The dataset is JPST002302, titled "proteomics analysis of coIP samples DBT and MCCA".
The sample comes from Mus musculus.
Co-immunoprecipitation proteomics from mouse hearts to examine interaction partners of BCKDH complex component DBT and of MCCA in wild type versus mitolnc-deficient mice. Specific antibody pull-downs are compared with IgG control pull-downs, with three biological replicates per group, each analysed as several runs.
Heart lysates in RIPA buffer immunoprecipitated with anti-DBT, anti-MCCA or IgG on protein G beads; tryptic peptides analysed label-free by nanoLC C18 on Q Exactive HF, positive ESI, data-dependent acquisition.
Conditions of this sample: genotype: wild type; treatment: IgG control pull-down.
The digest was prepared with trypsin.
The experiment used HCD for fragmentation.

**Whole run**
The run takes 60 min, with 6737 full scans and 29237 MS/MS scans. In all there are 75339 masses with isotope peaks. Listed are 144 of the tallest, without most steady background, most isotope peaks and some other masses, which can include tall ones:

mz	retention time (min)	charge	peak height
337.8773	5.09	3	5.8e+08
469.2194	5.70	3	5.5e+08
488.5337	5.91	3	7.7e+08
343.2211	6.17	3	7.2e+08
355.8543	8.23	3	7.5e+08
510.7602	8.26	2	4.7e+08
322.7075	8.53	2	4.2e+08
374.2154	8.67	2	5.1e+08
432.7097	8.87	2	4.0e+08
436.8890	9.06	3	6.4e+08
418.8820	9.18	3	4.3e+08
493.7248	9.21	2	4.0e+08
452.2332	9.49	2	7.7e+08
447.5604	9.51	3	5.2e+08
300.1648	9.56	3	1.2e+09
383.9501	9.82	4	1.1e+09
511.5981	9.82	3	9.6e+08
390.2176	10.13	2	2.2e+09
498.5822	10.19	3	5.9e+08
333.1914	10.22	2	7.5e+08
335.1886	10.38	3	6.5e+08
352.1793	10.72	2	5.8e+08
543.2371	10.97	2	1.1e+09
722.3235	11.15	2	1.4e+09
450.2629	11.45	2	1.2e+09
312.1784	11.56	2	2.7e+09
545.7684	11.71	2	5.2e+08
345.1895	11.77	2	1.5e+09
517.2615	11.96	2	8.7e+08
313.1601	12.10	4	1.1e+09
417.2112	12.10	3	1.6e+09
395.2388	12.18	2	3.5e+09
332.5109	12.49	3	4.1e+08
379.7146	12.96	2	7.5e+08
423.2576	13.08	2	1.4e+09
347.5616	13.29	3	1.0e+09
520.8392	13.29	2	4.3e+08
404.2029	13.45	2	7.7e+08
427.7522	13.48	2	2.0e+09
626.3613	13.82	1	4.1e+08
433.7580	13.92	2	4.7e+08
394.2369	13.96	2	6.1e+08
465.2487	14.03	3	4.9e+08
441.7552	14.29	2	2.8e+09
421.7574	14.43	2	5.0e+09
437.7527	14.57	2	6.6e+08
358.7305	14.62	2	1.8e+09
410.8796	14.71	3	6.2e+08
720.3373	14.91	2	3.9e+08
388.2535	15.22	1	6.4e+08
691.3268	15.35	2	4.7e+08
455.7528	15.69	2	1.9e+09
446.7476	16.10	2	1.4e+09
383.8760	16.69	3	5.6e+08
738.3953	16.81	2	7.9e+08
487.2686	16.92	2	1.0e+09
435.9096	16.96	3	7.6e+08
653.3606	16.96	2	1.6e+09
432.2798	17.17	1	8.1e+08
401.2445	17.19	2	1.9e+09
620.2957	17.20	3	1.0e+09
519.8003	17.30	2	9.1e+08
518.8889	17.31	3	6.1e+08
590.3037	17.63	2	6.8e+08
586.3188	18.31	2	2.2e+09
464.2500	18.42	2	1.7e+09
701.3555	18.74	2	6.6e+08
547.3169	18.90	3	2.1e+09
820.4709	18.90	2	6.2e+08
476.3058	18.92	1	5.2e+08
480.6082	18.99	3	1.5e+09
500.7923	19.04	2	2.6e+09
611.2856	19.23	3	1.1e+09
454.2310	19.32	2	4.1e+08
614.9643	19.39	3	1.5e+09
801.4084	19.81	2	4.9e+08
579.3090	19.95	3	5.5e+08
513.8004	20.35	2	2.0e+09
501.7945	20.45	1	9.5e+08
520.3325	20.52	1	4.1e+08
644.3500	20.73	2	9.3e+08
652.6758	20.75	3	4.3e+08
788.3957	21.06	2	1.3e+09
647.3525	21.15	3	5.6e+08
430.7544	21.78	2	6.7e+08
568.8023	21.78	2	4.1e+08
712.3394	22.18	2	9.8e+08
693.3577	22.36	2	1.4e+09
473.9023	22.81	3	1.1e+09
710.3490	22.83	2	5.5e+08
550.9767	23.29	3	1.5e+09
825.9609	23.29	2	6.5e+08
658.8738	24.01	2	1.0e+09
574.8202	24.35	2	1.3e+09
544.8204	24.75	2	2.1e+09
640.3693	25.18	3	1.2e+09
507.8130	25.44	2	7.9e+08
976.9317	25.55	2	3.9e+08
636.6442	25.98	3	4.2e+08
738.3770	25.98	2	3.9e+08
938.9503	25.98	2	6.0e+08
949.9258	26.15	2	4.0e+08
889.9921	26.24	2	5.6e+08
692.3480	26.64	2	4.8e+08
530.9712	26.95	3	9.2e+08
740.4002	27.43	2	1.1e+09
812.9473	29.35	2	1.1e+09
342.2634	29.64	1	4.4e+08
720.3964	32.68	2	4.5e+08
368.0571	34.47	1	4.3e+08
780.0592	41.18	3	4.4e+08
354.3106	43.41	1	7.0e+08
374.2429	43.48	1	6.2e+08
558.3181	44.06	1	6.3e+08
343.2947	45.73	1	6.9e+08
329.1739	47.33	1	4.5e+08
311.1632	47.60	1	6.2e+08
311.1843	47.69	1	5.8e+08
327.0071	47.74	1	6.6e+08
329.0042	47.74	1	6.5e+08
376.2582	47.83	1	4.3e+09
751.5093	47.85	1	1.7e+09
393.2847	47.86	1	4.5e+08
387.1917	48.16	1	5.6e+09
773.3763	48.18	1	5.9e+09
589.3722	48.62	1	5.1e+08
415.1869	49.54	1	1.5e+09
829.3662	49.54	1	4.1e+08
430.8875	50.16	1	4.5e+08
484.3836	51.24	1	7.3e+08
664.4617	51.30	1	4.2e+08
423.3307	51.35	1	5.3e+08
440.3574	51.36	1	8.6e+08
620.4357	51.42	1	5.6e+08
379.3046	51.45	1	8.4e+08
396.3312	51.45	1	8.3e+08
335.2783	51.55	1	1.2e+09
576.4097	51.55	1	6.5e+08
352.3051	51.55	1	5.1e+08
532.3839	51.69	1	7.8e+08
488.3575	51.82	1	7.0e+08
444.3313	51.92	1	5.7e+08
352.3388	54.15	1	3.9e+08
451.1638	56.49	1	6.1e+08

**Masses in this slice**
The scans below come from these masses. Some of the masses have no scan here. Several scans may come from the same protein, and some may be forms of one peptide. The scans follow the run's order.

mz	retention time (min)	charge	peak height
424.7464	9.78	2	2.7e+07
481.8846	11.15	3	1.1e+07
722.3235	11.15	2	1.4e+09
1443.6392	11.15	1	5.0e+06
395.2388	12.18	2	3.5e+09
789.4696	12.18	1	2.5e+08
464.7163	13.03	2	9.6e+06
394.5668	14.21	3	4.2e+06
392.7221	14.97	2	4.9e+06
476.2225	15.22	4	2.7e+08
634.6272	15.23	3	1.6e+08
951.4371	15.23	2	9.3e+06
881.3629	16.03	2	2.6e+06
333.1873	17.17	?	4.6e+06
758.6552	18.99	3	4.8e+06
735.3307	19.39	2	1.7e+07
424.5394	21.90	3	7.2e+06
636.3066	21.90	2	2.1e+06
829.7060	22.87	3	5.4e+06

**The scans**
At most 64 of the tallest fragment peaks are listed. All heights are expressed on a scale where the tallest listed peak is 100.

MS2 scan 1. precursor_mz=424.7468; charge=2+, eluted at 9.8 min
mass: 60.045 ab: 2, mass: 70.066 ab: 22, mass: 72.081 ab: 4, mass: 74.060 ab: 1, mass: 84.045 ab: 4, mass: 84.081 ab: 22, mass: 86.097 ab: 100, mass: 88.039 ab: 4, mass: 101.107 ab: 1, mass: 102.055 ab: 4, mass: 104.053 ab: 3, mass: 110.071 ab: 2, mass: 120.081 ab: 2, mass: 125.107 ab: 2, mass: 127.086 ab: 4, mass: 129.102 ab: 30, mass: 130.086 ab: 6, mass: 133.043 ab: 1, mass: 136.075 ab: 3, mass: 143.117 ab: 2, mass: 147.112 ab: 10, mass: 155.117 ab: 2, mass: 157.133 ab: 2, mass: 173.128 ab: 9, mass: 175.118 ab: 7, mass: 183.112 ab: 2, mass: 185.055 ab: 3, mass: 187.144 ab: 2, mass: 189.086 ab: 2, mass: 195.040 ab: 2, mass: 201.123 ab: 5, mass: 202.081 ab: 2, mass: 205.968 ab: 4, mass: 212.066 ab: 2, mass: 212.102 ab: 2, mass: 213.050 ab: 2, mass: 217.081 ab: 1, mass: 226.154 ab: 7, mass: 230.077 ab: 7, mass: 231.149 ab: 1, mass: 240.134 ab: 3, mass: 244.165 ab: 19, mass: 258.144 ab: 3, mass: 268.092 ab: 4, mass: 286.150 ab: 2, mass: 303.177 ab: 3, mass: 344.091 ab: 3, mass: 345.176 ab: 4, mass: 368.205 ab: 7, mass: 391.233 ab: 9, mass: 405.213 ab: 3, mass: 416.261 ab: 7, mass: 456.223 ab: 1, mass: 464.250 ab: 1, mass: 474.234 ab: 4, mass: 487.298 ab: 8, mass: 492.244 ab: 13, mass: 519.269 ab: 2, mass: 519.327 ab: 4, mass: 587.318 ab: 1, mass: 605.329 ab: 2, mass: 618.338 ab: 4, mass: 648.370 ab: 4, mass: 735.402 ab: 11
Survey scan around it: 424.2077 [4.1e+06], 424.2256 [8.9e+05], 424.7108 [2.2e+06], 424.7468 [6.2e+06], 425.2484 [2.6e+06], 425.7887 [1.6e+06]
Interpreted peaks: 147.112 [y1] | 244.165 [y2] | 391.233 [y3] | 519.327 [y4] | 648.370 [y5] | 735.402 [y6] | 368.205 [y6++] | 201.123 [b2] | 605.329 [b5] | 129.102 [y1-H2O] | 130.086 [y1-NH3] | 226.154 [y2-H2O] | 183.112 [b2-H2O] | 587.318 [b5-H2O] | 173.128 [a2] | 189.086 [int(SQ(deam)-CO)] | 217.081 [int(SQ(deam))] | 258.144 [int(Q(deam)K)] | 345.176 [int(SQ(deam)K)] | 405.213 [int(Q(deam)KF)] | 492.244 [int(SQ(deam)KF)] | 60.045 [imm(S)] | 70.066 [imm(P)] | 84.081 [imm(K-NH3)] | 86.097 [imm(L/I)] | 101.107 [imm(K)] | 120.081 [imm(F)]
Ranked matches:
#1 LSQ(deam)KFPK - confident
Source protein: Albumin (ALB, P02769, Bos taurus), a common contaminant

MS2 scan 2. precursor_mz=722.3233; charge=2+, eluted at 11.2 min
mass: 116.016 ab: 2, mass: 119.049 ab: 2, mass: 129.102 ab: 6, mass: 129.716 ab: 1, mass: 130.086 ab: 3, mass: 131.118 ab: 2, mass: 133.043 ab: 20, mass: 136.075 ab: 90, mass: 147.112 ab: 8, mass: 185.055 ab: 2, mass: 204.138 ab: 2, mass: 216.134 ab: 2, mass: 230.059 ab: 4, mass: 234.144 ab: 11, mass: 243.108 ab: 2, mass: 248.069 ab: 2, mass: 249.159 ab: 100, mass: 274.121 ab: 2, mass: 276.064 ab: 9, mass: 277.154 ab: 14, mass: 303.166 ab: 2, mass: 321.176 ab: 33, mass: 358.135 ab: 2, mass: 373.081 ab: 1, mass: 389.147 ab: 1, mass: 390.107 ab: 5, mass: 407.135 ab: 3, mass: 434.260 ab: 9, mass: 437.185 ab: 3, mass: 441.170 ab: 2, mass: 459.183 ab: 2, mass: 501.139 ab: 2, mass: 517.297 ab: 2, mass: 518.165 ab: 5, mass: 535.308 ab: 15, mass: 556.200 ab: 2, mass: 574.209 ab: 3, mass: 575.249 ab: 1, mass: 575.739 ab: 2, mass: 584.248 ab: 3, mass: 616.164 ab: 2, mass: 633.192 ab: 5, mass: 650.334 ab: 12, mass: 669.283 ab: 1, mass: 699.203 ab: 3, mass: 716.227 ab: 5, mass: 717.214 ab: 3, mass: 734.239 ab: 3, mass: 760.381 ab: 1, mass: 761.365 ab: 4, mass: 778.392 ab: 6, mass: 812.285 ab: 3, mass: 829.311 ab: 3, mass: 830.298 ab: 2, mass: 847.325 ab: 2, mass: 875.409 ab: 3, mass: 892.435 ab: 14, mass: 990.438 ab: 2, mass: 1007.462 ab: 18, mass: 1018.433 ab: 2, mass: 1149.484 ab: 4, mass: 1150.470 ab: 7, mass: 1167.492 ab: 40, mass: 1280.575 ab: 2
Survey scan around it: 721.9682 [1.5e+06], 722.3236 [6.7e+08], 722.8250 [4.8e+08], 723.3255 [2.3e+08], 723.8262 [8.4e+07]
Interpreted peaks: 147.112 [y1] | 234.144 [y2] | 321.176 [y3] | 434.260 [y4] | 535.308 [y5] | 650.334 [y6] | 778.392 [y7] | 892.435 [y8] | 1007.462 [y9] | 1167.492 [y10] | 584.248 [y10++] | 1280.575 [y11] | 277.154 [b2] | 437.185 [b3] | 129.102 [y1-H2O] | 130.086 [y1-NH3] | 216.134 [y2-H2O] | 303.166 [y3-H2O] | 517.297 [y5-H2O] | 760.381 [y7-H2O] | 761.365 [y7-NH3] | 875.409 [y8-NH3] | 990.438 [y9-NH3] | 1149.484 [y10-H2O] | 1150.470 [y10-NH3] | 575.249 [y10-H2O++] | 575.739 [y10-NH3++] | 249.159 [a2] | 243.108 [int(NQ)] | 248.069 [int(C(cam)D-CO)] | 274.121 [int(IC(cam))] | 276.064 [int(C(cam)D)] | 358.135 [int(DNQ)] | 389.147 [int(IC(cam)D)] | 390.107 [int(C(cam)DN)] | 459.183 [int(NQDT)] | 518.165 [int(C(cam)DNQ)] | 133.043 [imm(C(cam))] | 136.075 [imm(Y)]
Ranked matches:
#1 YIC(cam)DNQDTISSK - confident
Source protein: Albumin (ALB, P02769, Bos taurus), a common contaminant

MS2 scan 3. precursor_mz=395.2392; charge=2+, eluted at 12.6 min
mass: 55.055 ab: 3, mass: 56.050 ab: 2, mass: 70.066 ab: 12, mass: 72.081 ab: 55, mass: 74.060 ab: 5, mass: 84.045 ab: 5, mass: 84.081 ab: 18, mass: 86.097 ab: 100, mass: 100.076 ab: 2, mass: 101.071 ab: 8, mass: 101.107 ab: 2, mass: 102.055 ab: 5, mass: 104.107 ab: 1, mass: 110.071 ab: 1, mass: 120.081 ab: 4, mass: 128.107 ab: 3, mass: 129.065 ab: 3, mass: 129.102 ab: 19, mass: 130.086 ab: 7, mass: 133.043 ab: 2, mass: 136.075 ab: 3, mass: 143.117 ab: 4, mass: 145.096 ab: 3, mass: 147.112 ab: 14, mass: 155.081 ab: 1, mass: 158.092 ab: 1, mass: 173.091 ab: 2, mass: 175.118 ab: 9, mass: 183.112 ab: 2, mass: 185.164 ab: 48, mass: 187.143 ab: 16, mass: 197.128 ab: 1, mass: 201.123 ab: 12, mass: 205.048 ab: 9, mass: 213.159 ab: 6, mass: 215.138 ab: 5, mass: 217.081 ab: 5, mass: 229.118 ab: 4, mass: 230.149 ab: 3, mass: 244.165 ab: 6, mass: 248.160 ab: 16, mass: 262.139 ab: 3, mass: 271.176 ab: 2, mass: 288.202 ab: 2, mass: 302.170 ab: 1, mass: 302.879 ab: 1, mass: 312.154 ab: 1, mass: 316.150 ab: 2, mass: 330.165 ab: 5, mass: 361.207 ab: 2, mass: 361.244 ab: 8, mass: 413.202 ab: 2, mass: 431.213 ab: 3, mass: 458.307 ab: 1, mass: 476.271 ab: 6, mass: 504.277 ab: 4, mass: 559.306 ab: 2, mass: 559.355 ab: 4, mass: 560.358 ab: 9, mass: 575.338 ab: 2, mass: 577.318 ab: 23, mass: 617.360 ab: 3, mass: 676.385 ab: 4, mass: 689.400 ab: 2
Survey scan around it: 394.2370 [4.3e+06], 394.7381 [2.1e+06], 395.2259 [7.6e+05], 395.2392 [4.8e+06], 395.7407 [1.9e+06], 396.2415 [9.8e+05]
Interpreted peaks: 147.112 [y1] | 248.160 [y2] | 361.244 [y3] | 476.271 [y4] | 577.318 [y5] | 676.385 [y6] | 213.159 [b2] | 129.102 [y1-H2O] | 130.086 [y1-NH3] | 230.149 [y2-H2O] | 559.306 [y5-H2O] | 185.164 [a2] | 183.112 [int(VT-H2O)] | 187.143 [int(LT-CO)] | 197.128 [int(LT-H2O)] | 201.123 [int(VT)] | 215.138 [int(LT)] | 217.081 [int(TD)] | 229.118 [int(DL)] | 312.154 [int(TDL-H2O)] | 316.150 [int(VTD)] | 330.165 [int(TDL)] | 431.213 [int(TDLT)] | 72.081 [imm(V)] | 74.060 [imm(T)] | 84.081 [imm(K-NH3)] | 86.097 [imm(L/I)] | 101.107 [imm(K)]
Ranked matches:
#1 LVTDLTK - confident
Source protein: Albumin (ALB, P02769, Bos taurus), a common contaminant

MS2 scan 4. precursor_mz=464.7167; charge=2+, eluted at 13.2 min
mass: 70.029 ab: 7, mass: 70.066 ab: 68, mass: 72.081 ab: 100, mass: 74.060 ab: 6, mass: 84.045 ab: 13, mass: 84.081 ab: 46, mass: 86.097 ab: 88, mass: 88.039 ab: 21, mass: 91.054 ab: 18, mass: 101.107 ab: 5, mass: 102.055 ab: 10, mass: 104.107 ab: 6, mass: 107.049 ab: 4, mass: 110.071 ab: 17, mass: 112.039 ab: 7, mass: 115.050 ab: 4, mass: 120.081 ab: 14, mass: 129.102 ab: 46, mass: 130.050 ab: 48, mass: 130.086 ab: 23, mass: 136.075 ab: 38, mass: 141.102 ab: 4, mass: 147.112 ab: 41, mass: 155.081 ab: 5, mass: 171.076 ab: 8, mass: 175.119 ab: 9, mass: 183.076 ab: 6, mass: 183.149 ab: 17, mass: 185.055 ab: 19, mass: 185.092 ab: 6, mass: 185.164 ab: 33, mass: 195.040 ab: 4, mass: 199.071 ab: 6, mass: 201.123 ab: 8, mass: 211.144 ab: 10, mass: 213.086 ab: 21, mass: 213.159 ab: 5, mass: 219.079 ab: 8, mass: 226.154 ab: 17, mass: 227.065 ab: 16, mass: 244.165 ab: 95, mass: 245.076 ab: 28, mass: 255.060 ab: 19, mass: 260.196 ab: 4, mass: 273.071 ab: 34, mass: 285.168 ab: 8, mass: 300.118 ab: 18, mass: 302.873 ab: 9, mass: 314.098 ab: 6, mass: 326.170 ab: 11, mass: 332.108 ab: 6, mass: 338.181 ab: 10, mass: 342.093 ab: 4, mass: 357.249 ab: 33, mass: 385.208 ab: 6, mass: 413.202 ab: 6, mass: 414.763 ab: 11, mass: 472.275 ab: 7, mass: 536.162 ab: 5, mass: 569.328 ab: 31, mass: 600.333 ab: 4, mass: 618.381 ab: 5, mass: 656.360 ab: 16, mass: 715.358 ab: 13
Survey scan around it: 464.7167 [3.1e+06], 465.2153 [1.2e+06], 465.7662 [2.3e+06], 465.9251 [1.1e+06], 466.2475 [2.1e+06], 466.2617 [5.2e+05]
Interpreted peaks: 147.112 [y1] | 244.165 [y2] | 357.249 [y3] | 472.275 [y4] | 569.328 [y5] | 285.168 [y5++] | 656.360 [y6] | 273.071 [b2] | 129.102 [y1-H2O] | 130.086 [y1-NH3] | 226.154 [y2-H2O] | 255.060 [b2-H2O] | 342.093 [b3-H2O] | 130.050 [a1] | 245.076 [a2] | 332.108 [a3] | 183.149 [int(LP-CO)] | 185.092 [int(SP)] | 211.144 [int(LP)] | 213.086 [int(PD)] | 300.118 [int(DSP)] | 326.170 [int(PDL)] | 413.202 [int(SPDL)] | 70.066 [imm(P)] | 84.081 [imm(K-NH3)] | 86.097 [imm(L/I)] | 88.039 [imm(D)] | 101.107 [imm(K)]
Ranked matches:
#1 (ac)-DDSPDLPK - leaning
Source protein: Albumin (ALB, P02769, Bos taurus), a common contaminant, if the peptide is right

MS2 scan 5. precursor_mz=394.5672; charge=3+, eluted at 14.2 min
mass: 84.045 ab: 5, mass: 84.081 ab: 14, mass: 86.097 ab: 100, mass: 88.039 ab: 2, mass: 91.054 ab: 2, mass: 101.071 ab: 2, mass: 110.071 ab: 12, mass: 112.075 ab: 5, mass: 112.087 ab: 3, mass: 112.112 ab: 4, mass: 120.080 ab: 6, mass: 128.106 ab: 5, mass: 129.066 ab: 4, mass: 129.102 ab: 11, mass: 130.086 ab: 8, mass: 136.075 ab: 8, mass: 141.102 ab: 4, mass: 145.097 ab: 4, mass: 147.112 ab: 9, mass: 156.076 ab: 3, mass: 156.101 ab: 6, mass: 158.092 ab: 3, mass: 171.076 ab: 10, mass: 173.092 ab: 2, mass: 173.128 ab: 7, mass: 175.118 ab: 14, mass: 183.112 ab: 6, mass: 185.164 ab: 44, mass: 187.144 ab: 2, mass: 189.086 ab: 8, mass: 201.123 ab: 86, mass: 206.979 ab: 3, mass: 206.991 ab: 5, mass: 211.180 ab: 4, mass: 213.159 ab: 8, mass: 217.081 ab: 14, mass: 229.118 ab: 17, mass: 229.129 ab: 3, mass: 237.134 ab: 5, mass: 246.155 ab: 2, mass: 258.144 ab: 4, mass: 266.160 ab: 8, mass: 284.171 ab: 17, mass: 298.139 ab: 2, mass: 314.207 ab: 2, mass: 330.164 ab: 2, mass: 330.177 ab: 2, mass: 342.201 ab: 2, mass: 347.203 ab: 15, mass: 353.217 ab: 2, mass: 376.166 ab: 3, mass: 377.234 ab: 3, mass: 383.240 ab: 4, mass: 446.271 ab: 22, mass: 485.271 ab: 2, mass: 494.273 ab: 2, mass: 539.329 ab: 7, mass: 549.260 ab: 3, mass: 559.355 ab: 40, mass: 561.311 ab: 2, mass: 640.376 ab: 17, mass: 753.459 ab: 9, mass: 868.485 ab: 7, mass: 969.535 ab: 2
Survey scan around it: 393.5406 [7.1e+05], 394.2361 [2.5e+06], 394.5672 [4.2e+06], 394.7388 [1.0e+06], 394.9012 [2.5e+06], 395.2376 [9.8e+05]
Relative to scan 3, this peptide measures about 392.22 Da heavier. Recurring here: that scan's b2 and y1. Moved by the same mass: scan 3's y2 to 640.376 (y5 here), y3 to 753.459 (y6 here), y4 to 868.485 (y7 here), y5 to 969.535 (y8 here).
Interpreted peaks: 147.112 [y1] | 284.171 [y2] | 383.240 [y3] | 539.329 [y4] | 640.376 [y5] | 753.459 [y6] | 377.234 [y6++] | 868.485 [y7] | 969.535 [y8] | 485.271 [y8++] | 213.159 [b2] | 314.207 [b3] | 129.102 [y1-H2O] | 130.086 [y1-NH3] | 266.160 [y2-H2O] | 185.164 [a2] | 330.164 [int(TDL)] | 494.273 [int(TK(fo)VH)] | 84.081 [imm(K-NH3)] | 86.097 [imm(L/I)] | 88.039 [imm(D)] | 110.071 [imm(H)]
Ranked matches:
#1 LVTDLTK(fo)VHK - fairly confident
Source protein: Albumin (ALB, P02769, Bos taurus), a common contaminant

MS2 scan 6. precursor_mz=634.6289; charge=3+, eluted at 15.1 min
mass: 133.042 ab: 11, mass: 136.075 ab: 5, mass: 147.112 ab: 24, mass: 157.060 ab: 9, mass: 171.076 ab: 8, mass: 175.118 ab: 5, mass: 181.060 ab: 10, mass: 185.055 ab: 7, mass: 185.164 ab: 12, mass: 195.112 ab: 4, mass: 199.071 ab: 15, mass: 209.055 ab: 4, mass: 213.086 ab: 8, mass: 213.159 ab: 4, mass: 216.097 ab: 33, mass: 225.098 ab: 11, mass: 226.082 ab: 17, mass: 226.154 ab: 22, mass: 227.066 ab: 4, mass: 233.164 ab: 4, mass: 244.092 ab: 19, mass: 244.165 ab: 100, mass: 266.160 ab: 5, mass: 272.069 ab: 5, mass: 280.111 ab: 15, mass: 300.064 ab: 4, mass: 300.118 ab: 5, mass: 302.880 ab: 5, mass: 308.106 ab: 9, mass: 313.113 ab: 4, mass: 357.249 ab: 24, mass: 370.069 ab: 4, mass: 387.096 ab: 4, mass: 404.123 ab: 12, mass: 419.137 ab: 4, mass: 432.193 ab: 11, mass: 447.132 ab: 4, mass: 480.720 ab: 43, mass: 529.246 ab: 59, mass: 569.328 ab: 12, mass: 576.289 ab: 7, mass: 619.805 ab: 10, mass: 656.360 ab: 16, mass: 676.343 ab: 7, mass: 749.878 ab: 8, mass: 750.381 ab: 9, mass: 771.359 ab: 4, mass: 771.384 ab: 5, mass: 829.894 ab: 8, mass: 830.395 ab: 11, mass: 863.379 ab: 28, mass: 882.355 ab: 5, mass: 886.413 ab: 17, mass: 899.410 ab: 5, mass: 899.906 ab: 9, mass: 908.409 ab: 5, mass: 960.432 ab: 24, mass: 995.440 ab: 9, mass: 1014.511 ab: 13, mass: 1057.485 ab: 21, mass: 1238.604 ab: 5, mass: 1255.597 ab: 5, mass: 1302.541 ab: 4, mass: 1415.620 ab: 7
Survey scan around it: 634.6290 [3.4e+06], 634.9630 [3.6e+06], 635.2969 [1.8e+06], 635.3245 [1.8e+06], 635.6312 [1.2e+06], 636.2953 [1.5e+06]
Interpreted peaks: 147.112 [y1] | 244.165 [y2] | 357.249 [y3] | 569.328 [y5] | 656.360 [y6] | 771.384 [y7] | 886.413 [y8] | 1014.511 [y9] | 576.289 [y10++] | 1238.604 [y11] | 619.805 [y11++] | 676.343 [y12++] | 749.878 [y13++] | 829.894 [y14++] | 244.092 [b2] | 404.123 [b3] | 226.154 [y2-H2O] | 226.082 [b2-H2O] | 227.066 [b2-NH3] | 387.096 [b3-NH3] | 216.097 [a2] | 213.086 [int(PD)] | 225.098 [int(SH)] | 266.160 [int(HK)] | 280.111 [int(C(cam)F-CO)] | 300.118 [int(DSP)] | 308.106 [int(C(cam)F)] | 133.042 [imm(C(cam))] | 750.381 [y13++ isotope] | 830.395 [y14++ isotope]
Ranked matches:
#1 NEC(cam)FLSHKDDSPDLPK - confident
Source protein: Albumin (ALB, P02769, Bos taurus), a common contaminant

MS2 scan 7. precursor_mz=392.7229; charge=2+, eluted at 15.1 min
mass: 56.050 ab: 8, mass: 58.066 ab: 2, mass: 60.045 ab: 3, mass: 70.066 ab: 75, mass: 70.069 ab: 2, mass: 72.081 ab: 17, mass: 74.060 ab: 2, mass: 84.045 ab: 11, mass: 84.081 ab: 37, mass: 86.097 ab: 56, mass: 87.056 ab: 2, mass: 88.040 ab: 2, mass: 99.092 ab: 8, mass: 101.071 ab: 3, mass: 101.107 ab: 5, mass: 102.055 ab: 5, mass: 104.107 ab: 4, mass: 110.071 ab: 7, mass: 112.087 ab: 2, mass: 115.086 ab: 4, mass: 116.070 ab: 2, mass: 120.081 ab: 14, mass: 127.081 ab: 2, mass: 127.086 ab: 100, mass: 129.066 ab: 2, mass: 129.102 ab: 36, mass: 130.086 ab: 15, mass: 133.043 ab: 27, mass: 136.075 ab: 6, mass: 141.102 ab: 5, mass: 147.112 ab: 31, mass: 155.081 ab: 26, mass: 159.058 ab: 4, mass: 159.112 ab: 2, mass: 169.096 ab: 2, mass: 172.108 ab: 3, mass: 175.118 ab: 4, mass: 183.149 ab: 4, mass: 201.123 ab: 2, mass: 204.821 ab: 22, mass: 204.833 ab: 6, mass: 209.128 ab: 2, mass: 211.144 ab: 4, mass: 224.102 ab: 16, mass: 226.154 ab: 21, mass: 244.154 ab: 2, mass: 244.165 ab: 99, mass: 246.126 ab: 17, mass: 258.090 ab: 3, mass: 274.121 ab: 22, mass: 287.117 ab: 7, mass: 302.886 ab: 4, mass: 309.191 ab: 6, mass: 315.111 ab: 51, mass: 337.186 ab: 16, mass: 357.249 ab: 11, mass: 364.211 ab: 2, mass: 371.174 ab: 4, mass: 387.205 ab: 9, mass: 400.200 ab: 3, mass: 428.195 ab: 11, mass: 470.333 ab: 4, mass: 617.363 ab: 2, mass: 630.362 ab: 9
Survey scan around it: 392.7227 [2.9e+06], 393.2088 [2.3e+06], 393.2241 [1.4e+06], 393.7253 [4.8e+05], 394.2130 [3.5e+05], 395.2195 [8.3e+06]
Interpreted peaks: 147.112 [y1] | 244.165 [y2] | 357.249 [y3] | 470.333 [y4] | 630.362 [y5] | 84.045 [b1] | 155.081 [b2] | 315.111 [b3] | 428.195 [b4] | 129.102 [y1-H2O] | 130.086 [y1-NH3] | 226.154 [y2-H2O] | 56.050 [a1] | 127.086 [a2] | 287.117 [a3] | 400.200 [a4] | 183.149 [int(LP-CO)] | 211.144 [int(LP)] | 246.126 [int(C(cam)L-CO)] | 274.121 [int(C(cam)L)] | 387.205 [int(C(cam)LL)] | 70.066 [imm(P)] | 84.081 [imm(K-NH3)] | 86.097 [imm(L/I)] | 101.107 [imm(K)] | 133.043 [imm(C(cam))]
Ranked matches:
#1 (+26)-GAC(cam)LLPK - fairly confident
Source protein: Albumin (ALB, P02769, Bos taurus), a common contaminant

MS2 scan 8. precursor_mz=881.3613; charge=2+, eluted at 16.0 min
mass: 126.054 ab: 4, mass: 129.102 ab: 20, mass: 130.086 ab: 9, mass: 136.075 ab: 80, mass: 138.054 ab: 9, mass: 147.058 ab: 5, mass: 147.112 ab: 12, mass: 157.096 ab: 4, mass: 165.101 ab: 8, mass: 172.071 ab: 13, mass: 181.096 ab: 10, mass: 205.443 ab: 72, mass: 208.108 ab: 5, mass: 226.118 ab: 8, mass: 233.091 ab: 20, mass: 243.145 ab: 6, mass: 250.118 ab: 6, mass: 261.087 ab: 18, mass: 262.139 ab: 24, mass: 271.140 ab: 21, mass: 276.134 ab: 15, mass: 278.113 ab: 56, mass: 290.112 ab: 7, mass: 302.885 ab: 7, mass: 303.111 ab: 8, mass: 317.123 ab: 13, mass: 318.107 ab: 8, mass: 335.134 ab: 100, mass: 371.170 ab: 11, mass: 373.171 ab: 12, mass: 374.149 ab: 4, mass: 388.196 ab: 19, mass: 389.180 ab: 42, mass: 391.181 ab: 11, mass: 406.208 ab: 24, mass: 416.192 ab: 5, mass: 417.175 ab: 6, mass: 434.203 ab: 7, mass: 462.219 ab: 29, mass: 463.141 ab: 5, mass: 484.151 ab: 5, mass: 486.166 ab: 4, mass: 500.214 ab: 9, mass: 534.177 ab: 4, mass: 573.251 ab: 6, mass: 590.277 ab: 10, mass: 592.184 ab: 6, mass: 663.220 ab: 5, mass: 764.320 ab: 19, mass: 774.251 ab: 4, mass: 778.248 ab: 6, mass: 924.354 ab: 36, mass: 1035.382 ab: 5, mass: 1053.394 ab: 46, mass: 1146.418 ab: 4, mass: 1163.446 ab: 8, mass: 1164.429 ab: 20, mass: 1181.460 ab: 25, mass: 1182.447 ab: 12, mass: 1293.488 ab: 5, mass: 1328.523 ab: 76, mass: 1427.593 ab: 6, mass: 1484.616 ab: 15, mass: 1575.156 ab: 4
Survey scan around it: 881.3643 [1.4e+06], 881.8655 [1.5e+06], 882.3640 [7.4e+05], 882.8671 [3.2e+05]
Interpreted peaks: 147.112 [y1] | 262.139 [y2] | 391.181 [y3] | 462.219 [y4] | 590.277 [y5] | 764.320 [y6] | 924.354 [y7] | 1053.394 [y8] | 1181.460 [y9] | 1328.523 [y10] | 1427.593 [y11] | 1484.616 [y12] | 278.113 [b2] | 335.134 [b3] | 434.203 [b4] | 129.102 [y1-H2O] | 130.086 [y1-NH3] | 373.171 [y3-H2O] | 573.251 [y5-NH3] | 1035.382 [y8-H2O] | 1163.446 [y9-H2O] | 1164.429 [y9-NH3] | 261.087 [b2-NH3] | 317.123 [b3-H2O] | 318.107 [b3-NH3] | 416.192 [b4-H2O] | 417.175 [b4-NH3] | 250.118 [a2] | 406.208 [a4] | 157.096 [int(GV)] | 172.071 [int(NG)] | 271.140 [int(NGV)] | 276.134 [int(FQ)] | 303.111 [int(C(pam)Q)] | 374.149 [int(C(pam)QA)] | 463.141 [int(C(cam)C(pam)Q)] | 534.177 [int(C(cam)C(pam)QA)] | 592.184 [int(QEC(cam)C(pam))] | 136.075 [imm(Y)]
Ranked matches:
#1 YNGVFQEC(cam)C(pam)QAEDK - fairly confident
Source protein: Albumin (ALB, P02769, Bos taurus), a common contaminant

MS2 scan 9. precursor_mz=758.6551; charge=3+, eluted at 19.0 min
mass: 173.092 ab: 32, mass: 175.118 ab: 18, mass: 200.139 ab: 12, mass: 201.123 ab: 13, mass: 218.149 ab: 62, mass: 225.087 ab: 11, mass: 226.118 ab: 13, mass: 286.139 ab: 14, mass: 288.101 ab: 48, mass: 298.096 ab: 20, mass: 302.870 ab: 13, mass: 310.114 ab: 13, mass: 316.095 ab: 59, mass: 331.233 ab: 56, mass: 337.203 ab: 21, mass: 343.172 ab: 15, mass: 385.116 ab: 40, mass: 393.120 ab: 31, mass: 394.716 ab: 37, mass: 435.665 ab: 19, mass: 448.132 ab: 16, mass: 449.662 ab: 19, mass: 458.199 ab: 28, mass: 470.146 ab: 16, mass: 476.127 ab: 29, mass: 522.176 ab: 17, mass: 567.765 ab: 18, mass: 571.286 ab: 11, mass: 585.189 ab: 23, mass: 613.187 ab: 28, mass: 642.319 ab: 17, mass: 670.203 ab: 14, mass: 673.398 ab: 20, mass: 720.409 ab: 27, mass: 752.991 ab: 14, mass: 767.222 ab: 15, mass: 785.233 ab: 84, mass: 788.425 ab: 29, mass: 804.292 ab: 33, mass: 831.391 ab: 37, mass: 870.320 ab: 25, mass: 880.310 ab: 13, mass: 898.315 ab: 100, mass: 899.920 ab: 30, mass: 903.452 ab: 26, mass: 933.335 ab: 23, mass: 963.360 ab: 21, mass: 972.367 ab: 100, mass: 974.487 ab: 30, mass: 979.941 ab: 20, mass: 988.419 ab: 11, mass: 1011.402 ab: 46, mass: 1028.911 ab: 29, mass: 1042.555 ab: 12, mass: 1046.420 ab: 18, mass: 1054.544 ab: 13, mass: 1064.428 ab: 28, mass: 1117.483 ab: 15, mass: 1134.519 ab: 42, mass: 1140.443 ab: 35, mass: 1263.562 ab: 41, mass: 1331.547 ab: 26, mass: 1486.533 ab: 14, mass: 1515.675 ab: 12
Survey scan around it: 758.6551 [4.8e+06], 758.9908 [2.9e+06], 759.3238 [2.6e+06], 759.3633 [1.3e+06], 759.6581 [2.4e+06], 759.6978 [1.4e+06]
Interpreted peaks: 218.149 [y2] | 331.233 [y3] | 673.398 [y6] | 337.203 [y6++] | 788.425 [y7] | 394.716 [y7++] | 903.452 [y8] | 974.487 [y9] | 1134.519 [y10] | 567.765 [y10++] | 1263.562 [y11] | 831.391 [y15++] | 899.920 [y16++] | 979.941 [y17++] | 316.095 [b2] | 476.127 [b3] | 613.187 [b4] | 670.203 [b5] | 785.233 [b6] | 393.120 [b6++] | 898.315 [b7] | 449.662 [b7++] | 1011.402 [b8] | 1140.443 [b9] | 1486.533 [b12] | 972.367 [b16++] | 1028.911 [b17++] | 1064.428 [b18++] | 200.139 [y2-H2O] | 201.123 [y2-NH3] | 1117.483 [y10-NH3] | 767.222 [b6-H2O] | 880.310 [b7-H2O] | 963.360 [b16-H2O++] | 288.101 [a2] | 448.132 [a3] | 585.189 [a4] | 870.320 [a7] | 286.139 [int(GDL)] | 298.096 [int(C(cam)H)] | 310.114 [int(HGD)] | 343.172 [int(DRA)] | 458.199 [int(ADDR)] | 470.146 [int(C(cam)HGD)]
Ranked matches:
#1 (+26)-EC(cam)C(cam)HGDLLEC(cam)ADDRADLAK - fairly confident
Source protein: Albumin (ALB, P02769, Bos taurus), a common contaminant

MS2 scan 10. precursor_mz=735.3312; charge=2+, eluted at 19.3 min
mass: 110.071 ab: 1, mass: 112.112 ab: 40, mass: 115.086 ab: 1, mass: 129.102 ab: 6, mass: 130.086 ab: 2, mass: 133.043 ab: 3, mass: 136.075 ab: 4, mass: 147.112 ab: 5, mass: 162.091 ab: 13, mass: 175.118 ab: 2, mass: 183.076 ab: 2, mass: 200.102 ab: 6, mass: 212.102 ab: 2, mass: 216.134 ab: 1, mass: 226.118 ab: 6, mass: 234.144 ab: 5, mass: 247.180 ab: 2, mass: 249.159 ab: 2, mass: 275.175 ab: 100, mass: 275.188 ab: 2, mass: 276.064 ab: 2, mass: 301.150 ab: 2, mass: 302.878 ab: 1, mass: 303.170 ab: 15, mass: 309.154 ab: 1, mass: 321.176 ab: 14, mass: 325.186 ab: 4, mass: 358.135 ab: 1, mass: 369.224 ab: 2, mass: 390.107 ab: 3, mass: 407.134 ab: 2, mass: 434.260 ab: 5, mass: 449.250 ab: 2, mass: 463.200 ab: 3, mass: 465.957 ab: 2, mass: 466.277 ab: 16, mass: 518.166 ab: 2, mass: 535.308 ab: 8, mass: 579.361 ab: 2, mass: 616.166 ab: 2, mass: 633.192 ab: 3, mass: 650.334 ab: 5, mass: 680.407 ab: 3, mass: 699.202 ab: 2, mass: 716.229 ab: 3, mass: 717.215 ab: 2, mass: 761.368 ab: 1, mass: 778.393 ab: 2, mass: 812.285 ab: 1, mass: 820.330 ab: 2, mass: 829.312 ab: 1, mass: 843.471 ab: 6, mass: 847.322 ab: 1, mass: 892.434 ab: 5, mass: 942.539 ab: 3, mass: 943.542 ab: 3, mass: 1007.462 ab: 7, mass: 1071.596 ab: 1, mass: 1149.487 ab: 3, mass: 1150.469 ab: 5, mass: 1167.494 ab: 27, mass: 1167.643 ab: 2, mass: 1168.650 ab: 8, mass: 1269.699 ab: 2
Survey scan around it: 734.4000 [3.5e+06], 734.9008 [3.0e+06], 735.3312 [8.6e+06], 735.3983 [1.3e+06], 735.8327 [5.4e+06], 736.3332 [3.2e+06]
Against scan 2, this peptide measures about 26.02 Da heavier. Shared peaks include that scan's y3, y4, y5, y6, y7, y8, y9 and y10. Shifted by that mass: that scan's b2 to 303.170, b3 to 463.200.
Interpreted peaks: 147.112 [y1] | 234.144 [y2] | 321.176 [y3] | 434.260 [y4] | 535.308 [y5] | 650.334 [y6] | 778.393 [y7] | 892.434 [y8] | 1007.462 [y9] | 1167.494 [y10] | 303.170 [b2] | 463.200 [b3] | 820.330 [b6] | 1149.487 [b9] | 129.102 [y1-H2O] | 130.086 [y1-NH3] | 216.134 [y2-H2O] | 761.368 [y7-NH3] | 1150.469 [y10-NH3] | 162.091 [a1] | 275.175 [a2] | 276.064 [int(C(cam)D)] | 358.135 [int(DNQ)] | 390.107 [int(C(cam)DN)] | 518.166 [int(C(cam)DNQ)] | 133.043 [imm(C(cam))] | 136.075 [imm(Y)]
Ranked matches:
#1 (+26)-YIC(cam)DNQDTISSK - leaning
Source protein: Albumin (ALB, P02769, Bos taurus), a common contaminant, if the peptide is right

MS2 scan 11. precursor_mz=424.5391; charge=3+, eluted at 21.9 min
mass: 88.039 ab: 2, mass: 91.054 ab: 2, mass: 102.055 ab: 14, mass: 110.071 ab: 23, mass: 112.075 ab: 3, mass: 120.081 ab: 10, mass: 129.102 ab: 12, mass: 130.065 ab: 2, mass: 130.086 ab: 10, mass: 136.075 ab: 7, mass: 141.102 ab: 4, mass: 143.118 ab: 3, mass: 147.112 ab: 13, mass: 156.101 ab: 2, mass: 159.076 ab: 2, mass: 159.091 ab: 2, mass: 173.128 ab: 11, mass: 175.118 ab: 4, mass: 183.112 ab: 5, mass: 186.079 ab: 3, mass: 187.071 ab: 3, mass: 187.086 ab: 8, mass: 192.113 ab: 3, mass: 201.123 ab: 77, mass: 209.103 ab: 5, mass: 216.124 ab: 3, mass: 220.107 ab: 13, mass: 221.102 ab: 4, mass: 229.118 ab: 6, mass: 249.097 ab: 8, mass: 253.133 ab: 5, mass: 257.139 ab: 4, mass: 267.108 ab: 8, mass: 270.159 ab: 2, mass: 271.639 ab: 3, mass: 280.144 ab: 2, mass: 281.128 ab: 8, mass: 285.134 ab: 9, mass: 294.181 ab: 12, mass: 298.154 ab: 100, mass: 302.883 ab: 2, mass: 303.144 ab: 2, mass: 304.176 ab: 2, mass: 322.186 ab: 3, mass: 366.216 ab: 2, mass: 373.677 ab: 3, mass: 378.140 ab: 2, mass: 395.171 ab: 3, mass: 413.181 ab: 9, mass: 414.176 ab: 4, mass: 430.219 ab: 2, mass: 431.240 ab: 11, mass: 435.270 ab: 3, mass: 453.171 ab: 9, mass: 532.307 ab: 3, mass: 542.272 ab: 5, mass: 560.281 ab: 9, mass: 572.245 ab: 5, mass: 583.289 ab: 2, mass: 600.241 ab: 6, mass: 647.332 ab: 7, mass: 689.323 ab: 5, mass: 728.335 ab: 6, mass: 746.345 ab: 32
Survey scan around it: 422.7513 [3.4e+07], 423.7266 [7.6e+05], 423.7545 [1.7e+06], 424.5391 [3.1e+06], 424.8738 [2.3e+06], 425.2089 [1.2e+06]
Interpreted peaks: 147.112 [y1] | 294.181 [y2] | 431.240 [y3] | 216.124 [y3++] | 560.281 [y4] | 689.323 [y5] | 746.345 [y6] | 373.677 [y6++] | 430.219 [y7++] | 413.181 [b3] | 583.289 [b5] | 129.102 [y1-H2O] | 130.086 [y1-NH3] | 542.272 [y4-H2O] | 271.639 [y4-H2O++] | 728.335 [y6-H2O] | 395.171 [b3-H2O] | 414.176 [int(EHF)] | 453.171 [int(GEEH)] | 102.055 [imm(E)] | 110.071 [imm(H)] | 120.081 [imm(F)]
Ranked matches:
#1 FKDLGEEHFK with a sodium ion in place of a proton (+21.982 Da) (unlocalised) - fairly confident
Source protein: Albumin (ALB, P02769, Bos taurus), a common contaminant

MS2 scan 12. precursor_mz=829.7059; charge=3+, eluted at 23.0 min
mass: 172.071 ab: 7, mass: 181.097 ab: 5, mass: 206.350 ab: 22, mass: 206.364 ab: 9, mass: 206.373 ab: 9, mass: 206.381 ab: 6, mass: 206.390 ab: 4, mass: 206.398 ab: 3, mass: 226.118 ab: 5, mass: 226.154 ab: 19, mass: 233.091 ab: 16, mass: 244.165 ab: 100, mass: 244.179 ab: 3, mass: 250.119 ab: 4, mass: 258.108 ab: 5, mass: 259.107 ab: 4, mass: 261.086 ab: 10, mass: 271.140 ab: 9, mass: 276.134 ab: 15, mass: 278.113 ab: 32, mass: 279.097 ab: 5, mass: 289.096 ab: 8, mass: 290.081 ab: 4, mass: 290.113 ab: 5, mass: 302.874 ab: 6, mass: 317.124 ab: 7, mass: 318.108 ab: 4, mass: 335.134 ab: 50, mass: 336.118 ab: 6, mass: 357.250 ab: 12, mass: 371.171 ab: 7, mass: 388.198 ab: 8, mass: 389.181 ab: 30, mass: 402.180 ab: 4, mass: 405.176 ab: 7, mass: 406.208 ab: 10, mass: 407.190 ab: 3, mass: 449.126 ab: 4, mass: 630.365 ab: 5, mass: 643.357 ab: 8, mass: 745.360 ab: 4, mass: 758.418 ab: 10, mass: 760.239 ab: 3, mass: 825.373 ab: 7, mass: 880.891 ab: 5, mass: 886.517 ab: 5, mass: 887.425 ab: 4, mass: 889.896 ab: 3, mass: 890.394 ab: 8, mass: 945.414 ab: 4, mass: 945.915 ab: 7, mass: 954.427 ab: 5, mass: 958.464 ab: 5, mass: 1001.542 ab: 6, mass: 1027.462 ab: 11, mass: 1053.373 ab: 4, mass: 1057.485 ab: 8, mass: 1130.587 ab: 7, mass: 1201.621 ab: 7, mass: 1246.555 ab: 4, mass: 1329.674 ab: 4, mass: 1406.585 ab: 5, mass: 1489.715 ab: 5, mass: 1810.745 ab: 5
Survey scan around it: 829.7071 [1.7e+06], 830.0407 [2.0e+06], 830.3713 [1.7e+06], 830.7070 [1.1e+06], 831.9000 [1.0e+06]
Against scan 8, the neutral mass is about 725.39 Da heavier. Recurring here: that scan's b2 and b3. Shifted by that mass: that scan's y6 to 1489.715 (y13 here).
Interpreted peaks: 244.165 [y2] | 357.250 [y3] | 630.365 [y5] | 758.418 [y7] | 886.517 [y8] | 1001.542 [y9] | 1130.587 [y10] | 1201.621 [y11] | 1329.674 [y12] | 1489.715 [y13] | 745.360 [y13++] | 825.373 [y14++] | 889.896 [y15++] | 1027.462 [y17++] | 278.113 [b2] | 335.134 [b3] | 226.154 [y2-H2O] | 880.891 [y15-H2O++] | 945.414 [y16-NH3++] | 261.086 [b2-NH3] | 317.124 [b3-H2O] | 318.108 [b3-NH3] | 250.119 [a2] | 172.071 [int(NG)] | 258.108 [int(QE)] | 271.140 [int(NGV)] | 276.134 [int(FQ)] | 289.096 [int(C(cam)Q)] | 290.081 [int(EC(cam))] | 402.180 [int(GAC(cam)L)] | 405.176 [int(FQE)] | 449.126 [int(C(cam)C(cam)Q)] | 945.915 [y16-NH3++ isotope]
Ranked matches:
#1 YNGVFQEC(cam)C(cam)QAEDKGAC(cam)LLPK - confident
Source protein: Albumin (ALB, P02769, Bos taurus), a common contaminant

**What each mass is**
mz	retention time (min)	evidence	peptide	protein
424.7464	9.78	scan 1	LSQ(deam)KFPK	ALB of Bos taurus, a contaminant
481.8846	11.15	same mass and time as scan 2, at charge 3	YIC(cam)DNQDTISSK	ALB of Bos taurus, a contaminant
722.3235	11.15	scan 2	YIC(cam)DNQDTISSK	ALB of Bos taurus, a contaminant
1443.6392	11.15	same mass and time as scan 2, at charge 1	YIC(cam)DNQDTISSK	ALB of Bos taurus, a contaminant
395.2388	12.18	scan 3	LVTDLTK	ALB of Bos taurus, a contaminant
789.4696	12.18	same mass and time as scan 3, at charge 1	LVTDLTK	ALB of Bos taurus, a contaminant
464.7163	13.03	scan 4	(ac)-DDSPDLPK (uncertain)	ALB of Bos taurus, a contaminant, if the peptide is right
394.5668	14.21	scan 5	LVTDLTK(fo)VHK	ALB of Bos taurus, a contaminant
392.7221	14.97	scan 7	(+26)-GAC(cam)LLPK	ALB of Bos taurus, a contaminant
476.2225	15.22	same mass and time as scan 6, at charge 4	NEC(cam)FLSHKDDSPDLPK	ALB of Bos taurus, a contaminant
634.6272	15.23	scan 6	NEC(cam)FLSHKDDSPDLPK	ALB of Bos taurus, a contaminant
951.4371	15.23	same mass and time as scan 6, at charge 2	NEC(cam)FLSHKDDSPDLPK	ALB of Bos taurus, a contaminant
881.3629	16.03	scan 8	YNGVFQEC(cam)C(pam)QAEDK	ALB of Bos taurus, a contaminant
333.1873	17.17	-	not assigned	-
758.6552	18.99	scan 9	(+26)-EC(cam)C(cam)HGDLLEC(cam)ADDRADLAK	ALB of Bos taurus, a contaminant
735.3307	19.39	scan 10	(+26)-YIC(cam)DNQDTISSK (uncertain)	ALB of Bos taurus, a contaminant, if the peptide is right
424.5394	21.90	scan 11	FKDLGEEHFK + a sodium ion in place of a proton (+21.982 Da) (site open)	ALB of Bos taurus, a contaminant
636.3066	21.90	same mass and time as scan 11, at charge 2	FKDLGEEHFK + a sodium ion in place of a proton (+21.982 Da) (site open)	ALB of Bos taurus, a contaminant
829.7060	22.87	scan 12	YNGVFQEC(cam)C(cam)QAEDKGAC(cam)LLPK	ALB of Bos taurus, a contaminant

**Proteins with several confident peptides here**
- Scans 1, 2, 3, 5, 6, 7, 8, 9, 11 and 12: 10 peptides of Albumin (ALB, P02769, Bos taurus), a common contaminant. These scans cover residues 35-44, 123-138, 184-204, 242-248 and 257-297 of its 607 residues. Scans 4 and 10 may belong here too.